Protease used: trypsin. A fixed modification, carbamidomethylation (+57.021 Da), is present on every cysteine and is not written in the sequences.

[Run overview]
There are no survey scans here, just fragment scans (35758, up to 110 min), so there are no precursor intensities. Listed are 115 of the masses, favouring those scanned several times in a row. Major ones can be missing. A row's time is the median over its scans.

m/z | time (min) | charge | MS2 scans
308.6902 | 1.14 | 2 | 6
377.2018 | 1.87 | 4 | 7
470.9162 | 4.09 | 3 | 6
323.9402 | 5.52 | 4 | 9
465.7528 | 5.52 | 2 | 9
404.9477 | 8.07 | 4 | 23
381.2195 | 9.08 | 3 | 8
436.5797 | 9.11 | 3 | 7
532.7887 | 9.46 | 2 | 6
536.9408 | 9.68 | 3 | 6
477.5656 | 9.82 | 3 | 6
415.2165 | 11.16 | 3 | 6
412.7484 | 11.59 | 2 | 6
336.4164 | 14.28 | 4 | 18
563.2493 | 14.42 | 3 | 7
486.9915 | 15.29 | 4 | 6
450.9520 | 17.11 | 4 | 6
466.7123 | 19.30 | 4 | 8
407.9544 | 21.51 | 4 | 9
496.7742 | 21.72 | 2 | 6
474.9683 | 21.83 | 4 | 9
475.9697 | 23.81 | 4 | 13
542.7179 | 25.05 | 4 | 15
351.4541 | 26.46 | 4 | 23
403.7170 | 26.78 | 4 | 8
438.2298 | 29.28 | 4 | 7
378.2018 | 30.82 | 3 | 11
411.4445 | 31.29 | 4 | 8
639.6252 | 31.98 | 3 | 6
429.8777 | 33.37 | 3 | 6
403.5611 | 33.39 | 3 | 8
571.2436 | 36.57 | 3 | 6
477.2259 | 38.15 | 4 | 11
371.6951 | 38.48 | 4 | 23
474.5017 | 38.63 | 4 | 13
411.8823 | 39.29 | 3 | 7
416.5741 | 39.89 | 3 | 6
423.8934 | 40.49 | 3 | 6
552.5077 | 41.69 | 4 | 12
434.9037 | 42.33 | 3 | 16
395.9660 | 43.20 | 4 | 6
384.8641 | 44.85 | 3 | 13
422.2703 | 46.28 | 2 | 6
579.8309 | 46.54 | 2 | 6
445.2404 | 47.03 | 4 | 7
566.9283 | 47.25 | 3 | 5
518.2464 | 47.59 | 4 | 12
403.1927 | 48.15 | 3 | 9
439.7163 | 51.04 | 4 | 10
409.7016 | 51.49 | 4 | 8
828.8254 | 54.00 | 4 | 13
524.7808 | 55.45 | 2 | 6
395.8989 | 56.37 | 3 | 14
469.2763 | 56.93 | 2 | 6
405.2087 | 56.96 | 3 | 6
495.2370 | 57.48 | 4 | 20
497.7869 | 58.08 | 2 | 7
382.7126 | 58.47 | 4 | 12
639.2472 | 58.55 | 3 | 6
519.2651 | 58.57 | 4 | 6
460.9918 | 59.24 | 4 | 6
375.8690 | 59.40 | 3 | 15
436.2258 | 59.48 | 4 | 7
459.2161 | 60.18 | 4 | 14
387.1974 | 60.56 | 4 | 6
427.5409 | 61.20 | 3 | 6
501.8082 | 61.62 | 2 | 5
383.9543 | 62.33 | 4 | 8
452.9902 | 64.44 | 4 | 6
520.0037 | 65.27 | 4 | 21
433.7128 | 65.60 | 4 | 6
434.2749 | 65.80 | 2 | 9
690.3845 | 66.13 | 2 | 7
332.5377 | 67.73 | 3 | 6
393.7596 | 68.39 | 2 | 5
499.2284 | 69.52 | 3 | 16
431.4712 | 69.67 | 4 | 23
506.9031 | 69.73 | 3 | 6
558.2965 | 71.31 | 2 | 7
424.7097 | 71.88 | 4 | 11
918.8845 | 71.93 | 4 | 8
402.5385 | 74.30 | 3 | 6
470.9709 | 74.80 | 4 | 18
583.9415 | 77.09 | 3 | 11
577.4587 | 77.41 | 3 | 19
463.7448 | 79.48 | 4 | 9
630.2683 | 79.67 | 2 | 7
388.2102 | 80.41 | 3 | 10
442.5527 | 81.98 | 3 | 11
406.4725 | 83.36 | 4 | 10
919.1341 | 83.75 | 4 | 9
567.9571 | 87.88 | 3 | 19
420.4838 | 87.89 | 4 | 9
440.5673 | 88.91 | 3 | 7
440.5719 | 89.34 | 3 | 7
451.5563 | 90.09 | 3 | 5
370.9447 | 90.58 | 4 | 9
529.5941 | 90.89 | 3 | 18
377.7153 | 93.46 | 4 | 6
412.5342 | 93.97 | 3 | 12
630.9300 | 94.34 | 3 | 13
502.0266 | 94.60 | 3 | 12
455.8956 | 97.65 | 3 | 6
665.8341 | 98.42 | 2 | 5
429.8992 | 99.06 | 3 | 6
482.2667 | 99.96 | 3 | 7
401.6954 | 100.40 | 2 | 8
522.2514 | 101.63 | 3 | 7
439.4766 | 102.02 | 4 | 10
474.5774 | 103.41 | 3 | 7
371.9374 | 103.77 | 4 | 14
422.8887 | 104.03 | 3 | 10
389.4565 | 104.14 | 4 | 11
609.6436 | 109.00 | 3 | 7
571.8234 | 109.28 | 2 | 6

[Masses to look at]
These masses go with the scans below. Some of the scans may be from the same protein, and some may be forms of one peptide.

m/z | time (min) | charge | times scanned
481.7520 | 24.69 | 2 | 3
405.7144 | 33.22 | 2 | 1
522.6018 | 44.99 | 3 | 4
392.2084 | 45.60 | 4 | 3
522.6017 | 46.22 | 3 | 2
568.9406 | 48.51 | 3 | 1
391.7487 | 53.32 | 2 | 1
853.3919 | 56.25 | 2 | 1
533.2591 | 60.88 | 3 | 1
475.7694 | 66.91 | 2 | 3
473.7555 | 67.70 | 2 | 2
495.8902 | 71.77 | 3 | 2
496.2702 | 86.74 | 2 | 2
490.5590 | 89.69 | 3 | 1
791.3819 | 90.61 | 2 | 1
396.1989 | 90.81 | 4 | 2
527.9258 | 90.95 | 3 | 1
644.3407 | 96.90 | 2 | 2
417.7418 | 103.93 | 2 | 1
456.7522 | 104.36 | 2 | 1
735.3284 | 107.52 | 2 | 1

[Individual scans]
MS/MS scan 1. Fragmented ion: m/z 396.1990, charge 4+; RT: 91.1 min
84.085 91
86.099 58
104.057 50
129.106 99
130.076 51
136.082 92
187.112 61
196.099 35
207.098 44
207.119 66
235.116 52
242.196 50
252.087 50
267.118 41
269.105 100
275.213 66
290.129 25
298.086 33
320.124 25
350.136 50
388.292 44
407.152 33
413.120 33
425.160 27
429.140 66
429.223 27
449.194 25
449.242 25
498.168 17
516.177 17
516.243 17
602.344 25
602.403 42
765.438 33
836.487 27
Peak labels:
mz,ion
86.099,imm. L/I
269.105,b2
350.136,internal AYD
388.292,y3
429.140,b3
498.168,b4-H2O
516.177,b4
765.438,y6
836.487,y7
Possible peptides:
- MHCSVMAYDVIKK	0.99
From: Nitrogen fixation protein NifU (BB406_07180, A0AAE5U844)

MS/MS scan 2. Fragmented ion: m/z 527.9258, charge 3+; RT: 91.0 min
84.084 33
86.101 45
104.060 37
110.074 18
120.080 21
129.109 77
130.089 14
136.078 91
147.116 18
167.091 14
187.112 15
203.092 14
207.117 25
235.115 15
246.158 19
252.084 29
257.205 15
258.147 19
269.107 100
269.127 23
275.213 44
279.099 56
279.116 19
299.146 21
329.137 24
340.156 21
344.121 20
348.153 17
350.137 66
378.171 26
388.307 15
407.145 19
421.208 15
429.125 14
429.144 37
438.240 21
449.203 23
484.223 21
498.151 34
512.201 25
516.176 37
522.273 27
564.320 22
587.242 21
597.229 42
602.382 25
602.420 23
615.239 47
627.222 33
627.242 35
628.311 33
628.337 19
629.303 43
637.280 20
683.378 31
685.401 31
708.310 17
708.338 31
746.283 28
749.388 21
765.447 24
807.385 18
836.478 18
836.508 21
The same neutral mass as scan 1, at another charge and at about the same time. The peaks in common include that scan's b2, b3, b4, y6 and y7.
Peak labels:
mz,ion
110.074,imm. H
136.078,imm. Y
147.116,y1
269.107,b2
275.213,y2
350.137,internal AYD
429.144,b3
449.203,internal AYDV
498.151,b4-H2O
516.176,b4
587.242,a5
597.229,b5-H2O
602.382,y5
615.239,b5
746.283,b6
765.447,y6
836.478,y7
Possible peptides:
- MHCSVMAYDVIKK	0.99
From: Nitrogen fixation protein NifU (BB406_07180, A0AAE5U844)

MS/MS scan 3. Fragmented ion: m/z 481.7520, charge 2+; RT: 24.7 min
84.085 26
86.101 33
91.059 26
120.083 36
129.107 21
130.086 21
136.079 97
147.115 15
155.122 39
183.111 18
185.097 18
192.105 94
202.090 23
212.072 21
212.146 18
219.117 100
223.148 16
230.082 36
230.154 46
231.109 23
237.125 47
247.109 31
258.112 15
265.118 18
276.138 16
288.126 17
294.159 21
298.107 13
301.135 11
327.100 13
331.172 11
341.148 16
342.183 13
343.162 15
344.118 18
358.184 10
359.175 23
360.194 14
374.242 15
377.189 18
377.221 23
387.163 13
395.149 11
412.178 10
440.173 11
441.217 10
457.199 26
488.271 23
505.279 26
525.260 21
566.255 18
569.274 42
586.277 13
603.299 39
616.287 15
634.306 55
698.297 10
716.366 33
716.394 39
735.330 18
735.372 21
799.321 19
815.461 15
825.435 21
Peak labels:
mz,ion
130.086,y1-NH3
147.115,y1
183.111,b2-CH4SO
219.117,a2
247.109,b2
342.183,b3-H2O
360.194,b3
374.242,y3
586.277,y5-NH3
603.299,y5
716.394,y6
815.461,y7
Possible peptides:
- M[Oxidation]VLDNNLK	0.98
From: a variant or close relative of 5'-nucleotidase, lipoprotein e(P4) family (HGK51_06145, A0ABD7CDB6)

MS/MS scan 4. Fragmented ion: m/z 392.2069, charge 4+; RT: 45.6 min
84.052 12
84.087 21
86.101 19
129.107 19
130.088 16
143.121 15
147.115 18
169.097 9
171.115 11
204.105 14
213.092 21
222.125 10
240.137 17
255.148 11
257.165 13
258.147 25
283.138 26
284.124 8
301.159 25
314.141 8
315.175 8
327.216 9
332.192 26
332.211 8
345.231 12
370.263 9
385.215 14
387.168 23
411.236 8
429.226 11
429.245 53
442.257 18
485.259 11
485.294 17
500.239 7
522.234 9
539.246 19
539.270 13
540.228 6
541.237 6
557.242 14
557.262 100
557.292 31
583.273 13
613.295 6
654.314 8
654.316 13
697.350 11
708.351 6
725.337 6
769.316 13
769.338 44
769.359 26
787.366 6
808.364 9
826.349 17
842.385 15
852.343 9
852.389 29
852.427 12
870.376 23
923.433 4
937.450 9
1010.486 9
Peak labels:
mz,ion
130.088,y1-NH3
147.115,y1
171.115,b2
258.147,y2-NH3
283.138,internal PGQ
327.216,b3
332.192,y3
411.236,y4-H2O
429.245,y4
557.262,b5
654.316,b6
769.338,b7
852.389,b8-H2O
Possible peptides:
- GLRDDPDTPAVPGQK	0.99
From: Nitrogen fixation protein NifU (BB406_07180, A0AAE5U844)

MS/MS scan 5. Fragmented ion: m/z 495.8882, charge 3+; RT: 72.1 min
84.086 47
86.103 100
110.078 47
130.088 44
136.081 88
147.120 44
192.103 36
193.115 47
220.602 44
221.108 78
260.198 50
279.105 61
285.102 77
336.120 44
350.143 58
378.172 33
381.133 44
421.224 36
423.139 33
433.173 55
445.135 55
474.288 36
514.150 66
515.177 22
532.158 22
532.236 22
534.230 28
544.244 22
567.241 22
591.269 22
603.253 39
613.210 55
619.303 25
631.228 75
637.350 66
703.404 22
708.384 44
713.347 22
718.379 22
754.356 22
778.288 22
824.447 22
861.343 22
Peak labels:
mz,ion
130.088,y1-NH3
260.198,y2
285.102,b2
381.133,b3-CH4SO
445.135,b3
474.288,y4
514.150,b4-H2O
532.158,b4
613.210,b5-H2O
631.228,b5
637.350,y5
708.384,y6
Possible peptides:
- M[Oxidation]HCSVM[Oxidation]AYDVIK	0.99
From: Nitrogen fixation protein NifU (BB406_07180, A0AAE5U844)

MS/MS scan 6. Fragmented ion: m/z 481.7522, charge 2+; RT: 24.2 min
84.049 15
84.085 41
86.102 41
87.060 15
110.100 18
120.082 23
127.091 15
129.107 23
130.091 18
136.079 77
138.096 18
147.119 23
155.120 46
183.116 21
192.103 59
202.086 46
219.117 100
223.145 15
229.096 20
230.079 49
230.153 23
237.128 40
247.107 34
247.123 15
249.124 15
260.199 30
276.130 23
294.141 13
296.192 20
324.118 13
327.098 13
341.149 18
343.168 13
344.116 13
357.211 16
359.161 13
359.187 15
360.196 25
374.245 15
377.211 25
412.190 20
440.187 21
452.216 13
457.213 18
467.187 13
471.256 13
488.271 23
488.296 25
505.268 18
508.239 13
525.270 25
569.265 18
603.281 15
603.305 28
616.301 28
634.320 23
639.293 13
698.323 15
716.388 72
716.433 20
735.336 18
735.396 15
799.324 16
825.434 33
The same precursor as scan 3. The peaks in common include scan 3's b2, b3, y3, y5 and y6.
Peak labels:
mz,ion
219.117,a2
229.096,b2-H2O
247.107,b2
260.199,y2
344.116,internal DNN
357.211,y3-NH3
360.196,b3
374.245,y3
457.213,b4-H2O
471.256,y4-NH3
603.305,y5
716.388,y6
Possible peptides:
- M[Oxidation]VLDNNLK	0.90
From: a variant or close relative of 5'-nucleotidase, lipoprotein e(P4) family (HGK51_06145, A0ABD7CDB6)

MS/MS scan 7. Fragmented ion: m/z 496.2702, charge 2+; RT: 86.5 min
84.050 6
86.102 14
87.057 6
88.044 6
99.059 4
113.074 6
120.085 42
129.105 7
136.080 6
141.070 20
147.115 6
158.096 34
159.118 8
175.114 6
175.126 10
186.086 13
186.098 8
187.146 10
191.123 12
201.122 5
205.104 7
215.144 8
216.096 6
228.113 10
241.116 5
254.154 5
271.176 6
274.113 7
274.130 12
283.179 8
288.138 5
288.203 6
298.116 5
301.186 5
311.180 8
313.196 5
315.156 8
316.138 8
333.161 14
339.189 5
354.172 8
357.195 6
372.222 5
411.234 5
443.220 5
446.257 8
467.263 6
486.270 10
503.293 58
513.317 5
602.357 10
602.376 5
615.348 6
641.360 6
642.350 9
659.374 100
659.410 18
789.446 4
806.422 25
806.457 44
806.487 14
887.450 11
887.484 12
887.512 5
Peak labels:
mz,ion
87.057,a1
186.086,b2
216.096,internal GGT
271.176,y2-NH3
288.203,y2
333.161,b3
372.222,y3-NH3
486.270,y5-NH3
503.293,y5
602.357,y6
642.350,y7-NH3
659.374,y7
806.457,y8
Possible peptides:
- NAFGVGGTIR	0.99
From: Ppx/GppA family phosphatase (HG562_01655, A0AAE7P6Z5)

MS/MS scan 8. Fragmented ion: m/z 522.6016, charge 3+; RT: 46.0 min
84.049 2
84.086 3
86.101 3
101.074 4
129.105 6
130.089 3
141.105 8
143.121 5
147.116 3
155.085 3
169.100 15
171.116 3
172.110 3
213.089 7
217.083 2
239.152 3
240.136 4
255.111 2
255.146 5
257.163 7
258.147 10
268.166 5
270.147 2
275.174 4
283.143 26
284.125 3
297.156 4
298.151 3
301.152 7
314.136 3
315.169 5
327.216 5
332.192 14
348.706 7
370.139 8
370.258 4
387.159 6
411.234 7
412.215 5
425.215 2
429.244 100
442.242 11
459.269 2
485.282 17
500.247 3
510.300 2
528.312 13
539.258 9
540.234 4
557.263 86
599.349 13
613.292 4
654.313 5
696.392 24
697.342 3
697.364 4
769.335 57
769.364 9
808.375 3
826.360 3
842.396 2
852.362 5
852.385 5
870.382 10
The same neutral mass as scan 4, at another charge and at about the same time. Shared peaks include that scan's b2, b3, b5, b6, b7, y3 and y4.
Peak labels:
mz,ion
171.116,b2
217.083,internal DT
258.147,y2-NH3
268.166,internal PAV
275.174,y2
314.136,internal PDT
315.169,y3-NH3
327.216,b3
332.192,y3
348.706,y7++
387.159,internal RDD
411.234,y4-H2O
412.215,y4-NH3
425.215,b4-NH3
429.244,y4
442.242,b4
500.247,internal LRDD
528.312,y5
539.258,b5-H2O
540.234,b5-NH3
557.263,b5
599.349,y6
654.313,b6
696.392,y7
769.335,b7
842.396,a8
852.385,b8-H2O
870.382,b8
Possible peptides:
- GLRDDPDTPAVPGQK	0.99
From: Nitrogen fixation protein NifU (BB406_07180, A0AAE5U844)

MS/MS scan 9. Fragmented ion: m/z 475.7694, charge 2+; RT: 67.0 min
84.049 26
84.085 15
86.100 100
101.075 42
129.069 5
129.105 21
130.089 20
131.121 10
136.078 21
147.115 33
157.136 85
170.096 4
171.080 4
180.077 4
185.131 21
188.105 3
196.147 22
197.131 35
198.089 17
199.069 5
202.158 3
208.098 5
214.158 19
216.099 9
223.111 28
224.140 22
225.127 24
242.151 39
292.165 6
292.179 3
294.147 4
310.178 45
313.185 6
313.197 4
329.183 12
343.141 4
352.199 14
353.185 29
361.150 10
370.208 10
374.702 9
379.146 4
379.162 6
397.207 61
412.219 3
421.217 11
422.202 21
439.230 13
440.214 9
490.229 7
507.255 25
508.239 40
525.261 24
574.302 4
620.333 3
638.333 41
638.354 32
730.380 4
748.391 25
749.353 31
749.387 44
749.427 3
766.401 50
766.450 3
Peak labels:
mz,ion
136.078,imm. Y
147.115,y1
157.136,a2
185.131,b2
188.105,internal QS-CO
198.089,internal QS-H2O
216.099,internal QS
242.151,internal LQ
292.165,y2-H2O
310.178,y2
313.185,b3
329.183,internal LQS
361.150,internal QSY-H2O
370.208,internal QLQ
374.702,y6-H2O++
379.162,internal QSY
397.207,y3
507.255,y4-H2O
508.239,y4-NH3
525.261,y4
620.333,y5-H2O
638.354,y5
748.391,y6-H2O
749.387,y6-NH3
766.401,y6
Possible peptides:
- ALQLQSYK	0.99
From: 5'-nucleotidase, lipoprotein e(P4) family (HGK51_06145, A0ABD7CDB6)

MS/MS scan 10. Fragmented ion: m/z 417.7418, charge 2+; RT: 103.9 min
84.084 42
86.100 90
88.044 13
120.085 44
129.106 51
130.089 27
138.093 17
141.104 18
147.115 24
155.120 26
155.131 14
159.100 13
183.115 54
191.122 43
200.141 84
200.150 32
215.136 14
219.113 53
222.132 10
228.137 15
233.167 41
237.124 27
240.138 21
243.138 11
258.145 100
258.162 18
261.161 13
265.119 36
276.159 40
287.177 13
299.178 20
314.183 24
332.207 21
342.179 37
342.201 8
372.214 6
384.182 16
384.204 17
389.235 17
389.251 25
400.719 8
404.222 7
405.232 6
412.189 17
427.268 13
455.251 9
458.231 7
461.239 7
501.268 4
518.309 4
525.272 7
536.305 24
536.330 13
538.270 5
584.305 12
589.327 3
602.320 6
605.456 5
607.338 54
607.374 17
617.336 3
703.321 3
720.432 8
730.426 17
Peak labels:
mz,ion
147.115,y1
200.141,a2
228.137,b2
258.145,y2-H2O
276.159,y2
372.214,y3-NH3
389.235,y3
461.239,internal AFIE
536.305,y4
589.327,y5-H2O
607.338,y5
720.432,y6
Possible peptides:
- NLAFIEK	0.99
From: Ppx/GppA family phosphatase (HG562_01655, A0AAE7P6Z5)

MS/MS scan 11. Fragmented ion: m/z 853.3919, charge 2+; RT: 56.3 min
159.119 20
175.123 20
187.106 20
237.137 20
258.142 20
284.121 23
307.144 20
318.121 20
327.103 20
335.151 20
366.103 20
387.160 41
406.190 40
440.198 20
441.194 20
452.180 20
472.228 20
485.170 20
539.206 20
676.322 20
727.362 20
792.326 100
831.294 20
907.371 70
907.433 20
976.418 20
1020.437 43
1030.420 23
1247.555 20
Peak labels:
mz,ion
187.106,b2
258.142,b3
318.121,y2-NH3
335.151,y2
387.160,internal ANSN
406.190,y3
792.326,y7
907.371,y8
1020.437,y9
1247.555,y11
Possible peptides:
- SVANSNIIN[Deamidated]GNNTACR	0.90
From: Jhp915 (A7YMC3)

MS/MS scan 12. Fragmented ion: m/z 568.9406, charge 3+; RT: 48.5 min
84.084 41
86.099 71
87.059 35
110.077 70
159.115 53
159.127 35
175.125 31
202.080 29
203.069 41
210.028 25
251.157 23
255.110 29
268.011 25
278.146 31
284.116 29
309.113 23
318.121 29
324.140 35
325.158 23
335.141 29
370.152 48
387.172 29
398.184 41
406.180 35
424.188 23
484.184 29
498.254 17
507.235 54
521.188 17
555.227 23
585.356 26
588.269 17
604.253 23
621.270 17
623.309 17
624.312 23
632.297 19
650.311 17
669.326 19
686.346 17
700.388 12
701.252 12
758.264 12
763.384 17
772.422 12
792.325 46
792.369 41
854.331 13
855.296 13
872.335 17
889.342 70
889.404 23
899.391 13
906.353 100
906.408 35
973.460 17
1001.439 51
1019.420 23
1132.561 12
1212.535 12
Peak labels:
mz,ion
86.099,imm. L/I
159.115,a2
318.121,y2-NH3
406.180,y3
507.235,y4
604.253,y5-NH3
621.270,y5
669.326,b7-NH3
686.346,b7
889.342,y8-NH3
1001.439,y9-H2O
1132.561,y10
Possible peptides:
- SVANSNIINGNNTACR	0.90
From: Jhp915 (A7YMC3)

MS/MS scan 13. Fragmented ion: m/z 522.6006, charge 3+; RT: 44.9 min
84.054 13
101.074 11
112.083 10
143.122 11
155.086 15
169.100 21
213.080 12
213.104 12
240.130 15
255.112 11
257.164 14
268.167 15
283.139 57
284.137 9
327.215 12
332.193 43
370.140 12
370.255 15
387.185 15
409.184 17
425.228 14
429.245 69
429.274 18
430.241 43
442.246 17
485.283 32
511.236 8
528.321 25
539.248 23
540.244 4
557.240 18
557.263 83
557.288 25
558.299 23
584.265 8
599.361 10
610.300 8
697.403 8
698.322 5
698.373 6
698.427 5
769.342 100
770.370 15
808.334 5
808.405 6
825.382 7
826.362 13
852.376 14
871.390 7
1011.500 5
The same precursor as scan 8. Recurring here: scan 8's b3, b4, b5, b7, y3, y4, y5 and y6.
Peak labels:
mz,ion
257.164,y2-H2O
268.167,internal PAV
283.139,internal PGQ
327.215,b3
332.193,y3
429.245,y4
442.246,b4
511.236,b10-NH3++
528.321,y5
539.248,b5-H2O
540.244,b5-NH3
557.263,b5
599.361,y6
769.342,b7
852.376,b8-H2O
Possible peptides:
- GLRDDPDTPAVPGQK	0.99
From: Nitrogen fixation protein NifU (BB406_07180, A0AAE5U844)

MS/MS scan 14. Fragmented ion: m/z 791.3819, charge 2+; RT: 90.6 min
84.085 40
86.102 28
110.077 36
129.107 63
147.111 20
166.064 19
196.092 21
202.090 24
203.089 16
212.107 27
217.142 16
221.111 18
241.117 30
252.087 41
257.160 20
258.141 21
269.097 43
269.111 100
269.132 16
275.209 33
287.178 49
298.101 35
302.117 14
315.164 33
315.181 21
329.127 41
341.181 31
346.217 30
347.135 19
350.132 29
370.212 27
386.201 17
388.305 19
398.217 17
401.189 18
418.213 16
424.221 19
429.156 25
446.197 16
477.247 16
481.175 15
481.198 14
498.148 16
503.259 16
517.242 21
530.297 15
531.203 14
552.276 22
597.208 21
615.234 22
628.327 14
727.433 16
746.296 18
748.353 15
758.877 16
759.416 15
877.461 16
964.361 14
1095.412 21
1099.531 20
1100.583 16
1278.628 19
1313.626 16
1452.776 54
The same neutral mass as scan 2, in a different charge state and at about the same time. The peaks in common include scan 2's b2, b5, b6, y1 and y2.
Peak labels:
mz,ion
147.111,y1
241.117,a2
269.111,b2
275.209,y2
615.234,b5
746.296,b6
1095.412,b9
Possible peptides:
- MHCSVMAYDVIKK	0.90
From: Nitrogen fixation protein NifU (BB406_07180, A0AAE5U844)

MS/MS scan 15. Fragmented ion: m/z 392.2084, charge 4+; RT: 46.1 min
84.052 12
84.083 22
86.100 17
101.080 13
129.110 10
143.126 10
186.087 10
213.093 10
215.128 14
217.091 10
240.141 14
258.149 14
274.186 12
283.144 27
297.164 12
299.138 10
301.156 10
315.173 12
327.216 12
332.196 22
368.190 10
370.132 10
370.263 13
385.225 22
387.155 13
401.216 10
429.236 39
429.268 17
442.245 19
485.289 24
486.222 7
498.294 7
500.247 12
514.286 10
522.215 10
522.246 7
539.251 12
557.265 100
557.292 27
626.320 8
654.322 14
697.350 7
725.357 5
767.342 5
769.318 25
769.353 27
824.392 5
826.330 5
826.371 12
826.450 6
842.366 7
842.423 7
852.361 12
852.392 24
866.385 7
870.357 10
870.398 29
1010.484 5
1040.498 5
The same precursor as scan 4. The peaks in common include that scan's b3, b5, b6, b7 and y3.
Peak labels:
mz,ion
215.128,y4++
258.149,y2-NH3
283.144,internal PGQ
315.173,y3-NH3
327.216,b3
332.196,y3
385.225,internal LRD
442.245,b4
500.247,internal LRDD
539.251,b5-H2O
557.265,b5
654.322,b6
769.353,b7
852.392,b8-H2O
870.398,b8
Possible peptides:
- GLRDDPDTPAVPGQK	0.99
From: Nitrogen fixation protein NifU (BB406_07180, A0AAE5U844)

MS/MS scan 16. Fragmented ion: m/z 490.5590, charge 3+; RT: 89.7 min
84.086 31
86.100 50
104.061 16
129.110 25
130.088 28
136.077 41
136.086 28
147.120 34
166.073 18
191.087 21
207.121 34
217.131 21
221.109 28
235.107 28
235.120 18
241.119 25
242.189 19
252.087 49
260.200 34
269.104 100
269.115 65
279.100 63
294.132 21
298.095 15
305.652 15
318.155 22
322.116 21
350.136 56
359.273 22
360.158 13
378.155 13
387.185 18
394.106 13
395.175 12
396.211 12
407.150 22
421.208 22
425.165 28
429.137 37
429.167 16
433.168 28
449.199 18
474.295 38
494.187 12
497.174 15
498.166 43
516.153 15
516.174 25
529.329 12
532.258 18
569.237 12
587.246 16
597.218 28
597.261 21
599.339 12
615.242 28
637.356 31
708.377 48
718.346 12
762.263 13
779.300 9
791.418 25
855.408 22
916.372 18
Relative to scan 5, the neutral mass is about 15.99 Da lighter. Shared peaks include scan 5's y2, y4 and y5. Moved by the same mass: that scan's b3 to 429.137, b4 to 516.174, b5 to 615.242.
Peak labels:
mz,ion
130.088,y1-NH3
136.077,imm. Y
242.189,y2-H2O
260.200,y2
269.104,b2
350.136,internal AYD
429.137,b3
474.295,y4
497.174,internal M[Oxidation]AYD
498.166,b4-H2O
516.174,b4
587.246,a5
597.218,b5-H2O
615.242,b5
637.356,y5
762.263,b6
Possible peptides:
- MHCSVM[Oxidation]AYDVIK	0.99
From: Nitrogen fixation protein NifU (BB406_07180, A0AAE5U844)

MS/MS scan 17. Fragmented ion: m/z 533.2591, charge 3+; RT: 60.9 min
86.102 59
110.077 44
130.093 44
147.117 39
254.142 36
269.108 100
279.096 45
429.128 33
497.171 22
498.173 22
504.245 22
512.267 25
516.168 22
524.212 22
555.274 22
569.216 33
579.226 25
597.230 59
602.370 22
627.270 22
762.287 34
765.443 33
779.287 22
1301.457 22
Compared with scan 1, this peptide measures about 15.99 Da heavier. Recurring here: scan 1's b2, b4 and y6.
Peak labels:
mz,ion
269.108,b2
497.171,internal M[Oxidation]AYD
516.168,b4
597.230,b5-H2O
762.287,b6
765.443,y6
Possible peptides:
- MHCSVM[Oxidation]AYDVIKK	0.90
From: Nitrogen fixation protein NifU (BB406_07180, A0AAE5U844)

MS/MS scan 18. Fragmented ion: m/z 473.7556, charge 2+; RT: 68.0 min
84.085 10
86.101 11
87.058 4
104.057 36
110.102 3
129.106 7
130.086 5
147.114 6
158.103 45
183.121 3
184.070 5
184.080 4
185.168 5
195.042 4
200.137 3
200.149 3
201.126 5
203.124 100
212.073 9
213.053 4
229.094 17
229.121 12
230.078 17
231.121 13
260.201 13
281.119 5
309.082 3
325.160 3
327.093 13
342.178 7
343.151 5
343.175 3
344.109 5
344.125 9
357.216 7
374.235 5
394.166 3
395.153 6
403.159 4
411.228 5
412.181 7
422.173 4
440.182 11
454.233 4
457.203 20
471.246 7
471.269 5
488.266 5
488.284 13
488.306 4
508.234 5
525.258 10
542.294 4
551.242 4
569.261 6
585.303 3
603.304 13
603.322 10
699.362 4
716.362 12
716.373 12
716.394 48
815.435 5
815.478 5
Against scan 3, the neutral mass is about 15.99 Da lighter. Recurring here: scan 3's y1, y3, y5, y6 and y7. Moved by the same mass: that scan's b2 to 231.121.
Peak labels:
mz,ion
130.086,y1-NH3
147.114,y1
203.124,a2
231.121,b2
260.201,y2
342.178,internal NNL
357.216,y3-NH3
374.235,y3
457.203,internal LDNN
488.284,y4
585.303,y5-H2O
603.304,y5
699.362,y6-NH3
716.394,y6
815.478,y7
Possible peptides:
- MVLDNNLK	0.99
From: a variant or close relative of 5'-nucleotidase, lipoprotein e(P4) family (HGK51_06145, A0ABD7CDB6)

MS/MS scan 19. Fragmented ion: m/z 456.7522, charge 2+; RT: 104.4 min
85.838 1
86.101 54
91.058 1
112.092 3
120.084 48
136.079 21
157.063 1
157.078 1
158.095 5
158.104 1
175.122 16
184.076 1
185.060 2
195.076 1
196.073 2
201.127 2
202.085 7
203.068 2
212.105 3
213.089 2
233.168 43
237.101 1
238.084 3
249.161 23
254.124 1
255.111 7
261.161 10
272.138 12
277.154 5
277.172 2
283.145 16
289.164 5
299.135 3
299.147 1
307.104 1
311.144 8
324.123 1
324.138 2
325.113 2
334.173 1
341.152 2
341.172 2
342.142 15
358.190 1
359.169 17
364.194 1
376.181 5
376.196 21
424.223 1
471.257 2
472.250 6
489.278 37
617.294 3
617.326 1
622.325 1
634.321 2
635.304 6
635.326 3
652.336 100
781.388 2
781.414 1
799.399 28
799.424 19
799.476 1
Peak labels:
mz,ion
158.095,y1-NH3
175.122,y1
233.168,a2
249.161,internal YI-CO
261.161,b2
272.138,y2-NH3
277.154,internal YI
289.164,y2
358.190,y3-H2O
359.169,y3-NH3
376.196,y3
424.223,b3
472.250,y4-NH3
489.278,y4
634.321,y5-H2O
635.304,y5-NH3
652.336,y5
781.388,y6-H2O
799.399,y6
Possible peptides:
- IFYISNR	0.99
From: 5'-nucleotidase, lipoprotein e(P4) family (HGK51_06145, A0ABD7CDB6)

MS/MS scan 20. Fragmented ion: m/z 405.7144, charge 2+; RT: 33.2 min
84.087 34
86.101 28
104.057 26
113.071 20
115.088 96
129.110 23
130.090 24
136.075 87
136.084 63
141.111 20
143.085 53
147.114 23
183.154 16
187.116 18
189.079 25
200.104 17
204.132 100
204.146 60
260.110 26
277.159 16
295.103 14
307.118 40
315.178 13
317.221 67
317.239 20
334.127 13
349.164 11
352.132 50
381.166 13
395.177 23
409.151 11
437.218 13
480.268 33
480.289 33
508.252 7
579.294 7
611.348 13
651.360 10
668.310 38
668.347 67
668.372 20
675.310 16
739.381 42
Peak labels:
mz,ion
115.088,a2
136.075,imm. Y
143.085,b2
147.114,y1
200.104,b3
204.132,y2
317.221,y3
352.132,internal GMY
480.289,y4
668.347,y6
739.381,y7
Possible peptides:
- AAGMYLGK	0.99
From: Nitrogen fixation protein NifU (BB406_07180, A0AAE5U844)

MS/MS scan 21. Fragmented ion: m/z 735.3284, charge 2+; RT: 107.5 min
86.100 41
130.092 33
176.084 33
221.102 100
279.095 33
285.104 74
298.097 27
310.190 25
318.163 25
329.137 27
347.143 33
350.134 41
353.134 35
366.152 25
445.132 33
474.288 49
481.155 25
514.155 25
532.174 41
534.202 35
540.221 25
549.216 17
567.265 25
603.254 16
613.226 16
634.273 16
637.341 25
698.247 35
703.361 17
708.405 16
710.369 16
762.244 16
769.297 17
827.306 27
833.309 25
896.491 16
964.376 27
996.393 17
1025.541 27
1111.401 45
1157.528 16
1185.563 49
Compared with scan 5, this peptide measures about 16.00 Da lighter. Shared peaks include scan 5's b2, b3 and y4.
Peak labels:
mz,ion
285.104,b2
347.143,internal CSV
350.134,internal AYD
366.152,internal MAY
445.132,b3
474.288,y4
514.155,b4-H2O
532.174,b4
613.226,b5-H2O
708.405,y6
833.309,b7
996.393,b8
1025.541,y9
1111.401,b9
1185.563,y10
Possible peptides:
- M[Oxidation]HCSVMAYDVIK	0.99
From: Nitrogen fixation protein NifU (BB406_07180, A0AAE5U844)

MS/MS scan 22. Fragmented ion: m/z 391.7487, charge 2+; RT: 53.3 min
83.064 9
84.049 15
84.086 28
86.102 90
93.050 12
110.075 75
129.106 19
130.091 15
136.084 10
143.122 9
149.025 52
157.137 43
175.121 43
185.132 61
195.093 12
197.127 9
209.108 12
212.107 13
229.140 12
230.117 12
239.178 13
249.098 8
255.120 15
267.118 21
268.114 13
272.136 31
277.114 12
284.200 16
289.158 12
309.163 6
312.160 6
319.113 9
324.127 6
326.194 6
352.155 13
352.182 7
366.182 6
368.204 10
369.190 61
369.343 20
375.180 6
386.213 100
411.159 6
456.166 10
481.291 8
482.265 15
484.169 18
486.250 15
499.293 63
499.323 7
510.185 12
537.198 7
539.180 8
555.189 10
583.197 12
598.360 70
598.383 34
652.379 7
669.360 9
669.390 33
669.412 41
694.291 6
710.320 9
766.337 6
Peak labels:
mz,ion
175.121,y1
185.132,b2
272.136,y2-NH3
284.200,b3
289.158,y2
368.204,y3-H2O
369.190,y3-NH3
386.213,y3
481.291,y4-H2O
482.265,y4-NH3
499.293,y4
598.360,y5
652.379,y6-NH3
669.412,y6
Possible peptides:
- LAVLPNR	0.99
From: Jhp915 (A7YMC3)

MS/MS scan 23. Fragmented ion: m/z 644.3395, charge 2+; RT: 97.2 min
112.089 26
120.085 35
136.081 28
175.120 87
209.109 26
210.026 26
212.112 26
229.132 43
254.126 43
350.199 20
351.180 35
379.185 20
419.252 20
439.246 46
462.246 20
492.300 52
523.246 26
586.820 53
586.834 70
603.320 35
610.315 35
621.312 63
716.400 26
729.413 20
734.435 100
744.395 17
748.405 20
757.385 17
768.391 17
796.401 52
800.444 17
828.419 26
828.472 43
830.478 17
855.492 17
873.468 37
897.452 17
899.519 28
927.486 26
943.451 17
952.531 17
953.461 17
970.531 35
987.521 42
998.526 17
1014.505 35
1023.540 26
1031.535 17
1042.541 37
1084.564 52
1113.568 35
Peak labels:
mz,ion
112.089,imm. R-NH3
175.120,y1
229.132,y2-NH3
439.246,internal APNR
492.300,y4
586.834,y10++
603.320,y5-H2O
734.435,y6
796.401,b7
1042.541,b9
1113.568,b10
Possible peptides:
- DAPNRLEFVAR	0.99
From: Ppx/GppA family phosphatase (HG562_01655, A0AAE7P6Z5)

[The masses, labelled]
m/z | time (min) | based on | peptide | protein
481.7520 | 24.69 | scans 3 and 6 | M[Oxidation]VLDNNLK | a variant or close relative of 5'-nucleotidase, lipoprotein e(P4) family (A0ABD7CDB6)
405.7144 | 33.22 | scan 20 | AAGMYLGK | Nitrogen fixation protein NifU (A0AAE5U844)
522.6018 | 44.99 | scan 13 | GLRDDPDTPAVPGQK | Nitrogen fixation protein NifU (A0AAE5U844)
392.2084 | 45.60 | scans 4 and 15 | GLRDDPDTPAVPGQK | Nitrogen fixation protein NifU (A0AAE5U844)
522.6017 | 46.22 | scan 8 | GLRDDPDTPAVPGQK | Nitrogen fixation protein NifU (A0AAE5U844)
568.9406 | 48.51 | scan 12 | SVANSNIINGNNTACR | Jhp915 (A7YMC3)
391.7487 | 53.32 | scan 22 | LAVLPNR | Jhp915 (A7YMC3)
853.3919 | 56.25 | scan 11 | SVANSNIIN[Deamidated]GNNTACR | Jhp915 (A7YMC3)
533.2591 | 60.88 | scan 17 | MHCSVM[Oxidation]AYDVIKK | Nitrogen fixation protein NifU (A0AAE5U844)
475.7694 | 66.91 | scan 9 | ALQLQSYK | 5'-nucleotidase, lipoprotein e(P4) family (A0ABD7CDB6)
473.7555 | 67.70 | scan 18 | MVLDNNLK | a variant or close relative of 5'-nucleotidase, lipoprotein e(P4) family (A0ABD7CDB6)
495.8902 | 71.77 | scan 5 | M[Oxidation]HCSVM[Oxidation]AYDVIK | Nitrogen fixation protein NifU (A0AAE5U844)
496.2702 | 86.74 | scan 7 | NAFGVGGTIR | Ppx/GppA family phosphatase (A0AAE7P6Z5)
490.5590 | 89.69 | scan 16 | MHCSVM[Oxidation]AYDVIK | Nitrogen fixation protein NifU (A0AAE5U844)
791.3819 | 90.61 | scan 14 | MHCSVMAYDVIKK | Nitrogen fixation protein NifU (A0AAE5U844)
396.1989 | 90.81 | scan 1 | MHCSVMAYDVIKK | Nitrogen fixation protein NifU (A0AAE5U844)
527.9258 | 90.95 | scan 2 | MHCSVMAYDVIKK | Nitrogen fixation protein NifU (A0AAE5U844)
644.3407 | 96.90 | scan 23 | DAPNRLEFVAR | Ppx/GppA family phosphatase (A0AAE7P6Z5)
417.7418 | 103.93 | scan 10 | NLAFIEK | Ppx/GppA family phosphatase (A0AAE7P6Z5)
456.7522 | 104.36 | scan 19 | IFYISNR | 5'-nucleotidase, lipoprotein e(P4) family (A0ABD7CDB6)
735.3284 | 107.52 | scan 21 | M[Oxidation]HCSVMAYDVIK | Nitrogen fixation protein NifU (A0AAE5U844)

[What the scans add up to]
- Scans 1, 2, 4, 5, 8, 13, 14, 15, 16, 17, 20 and 21: 4 peptides of Nitrogen fixation protein NifU (BB406_07180, A0AAE5U844). These scans cover residues 114-149 of its 326 residues.
- Scans 3, 6, 9, 18 and 19: 3 peptides of 5'-nucleotidase, lipoprotein e(P4) family (HGK51_06145, A0ABD7CDB6) or of its close relatives.
- Scans 7, 10 and 23: 3 peptides of Ppx/GppA family phosphatase (HG562_01655, A0AAE7P6Z5). These scans cover residues 88-98, 196-205 and 232-238 of its 484 residues.
- Scans 11, 12 and 22: 2 peptides of Jhp915 (A7YMC3). These scans cover residues 151-173 of its 274 residues.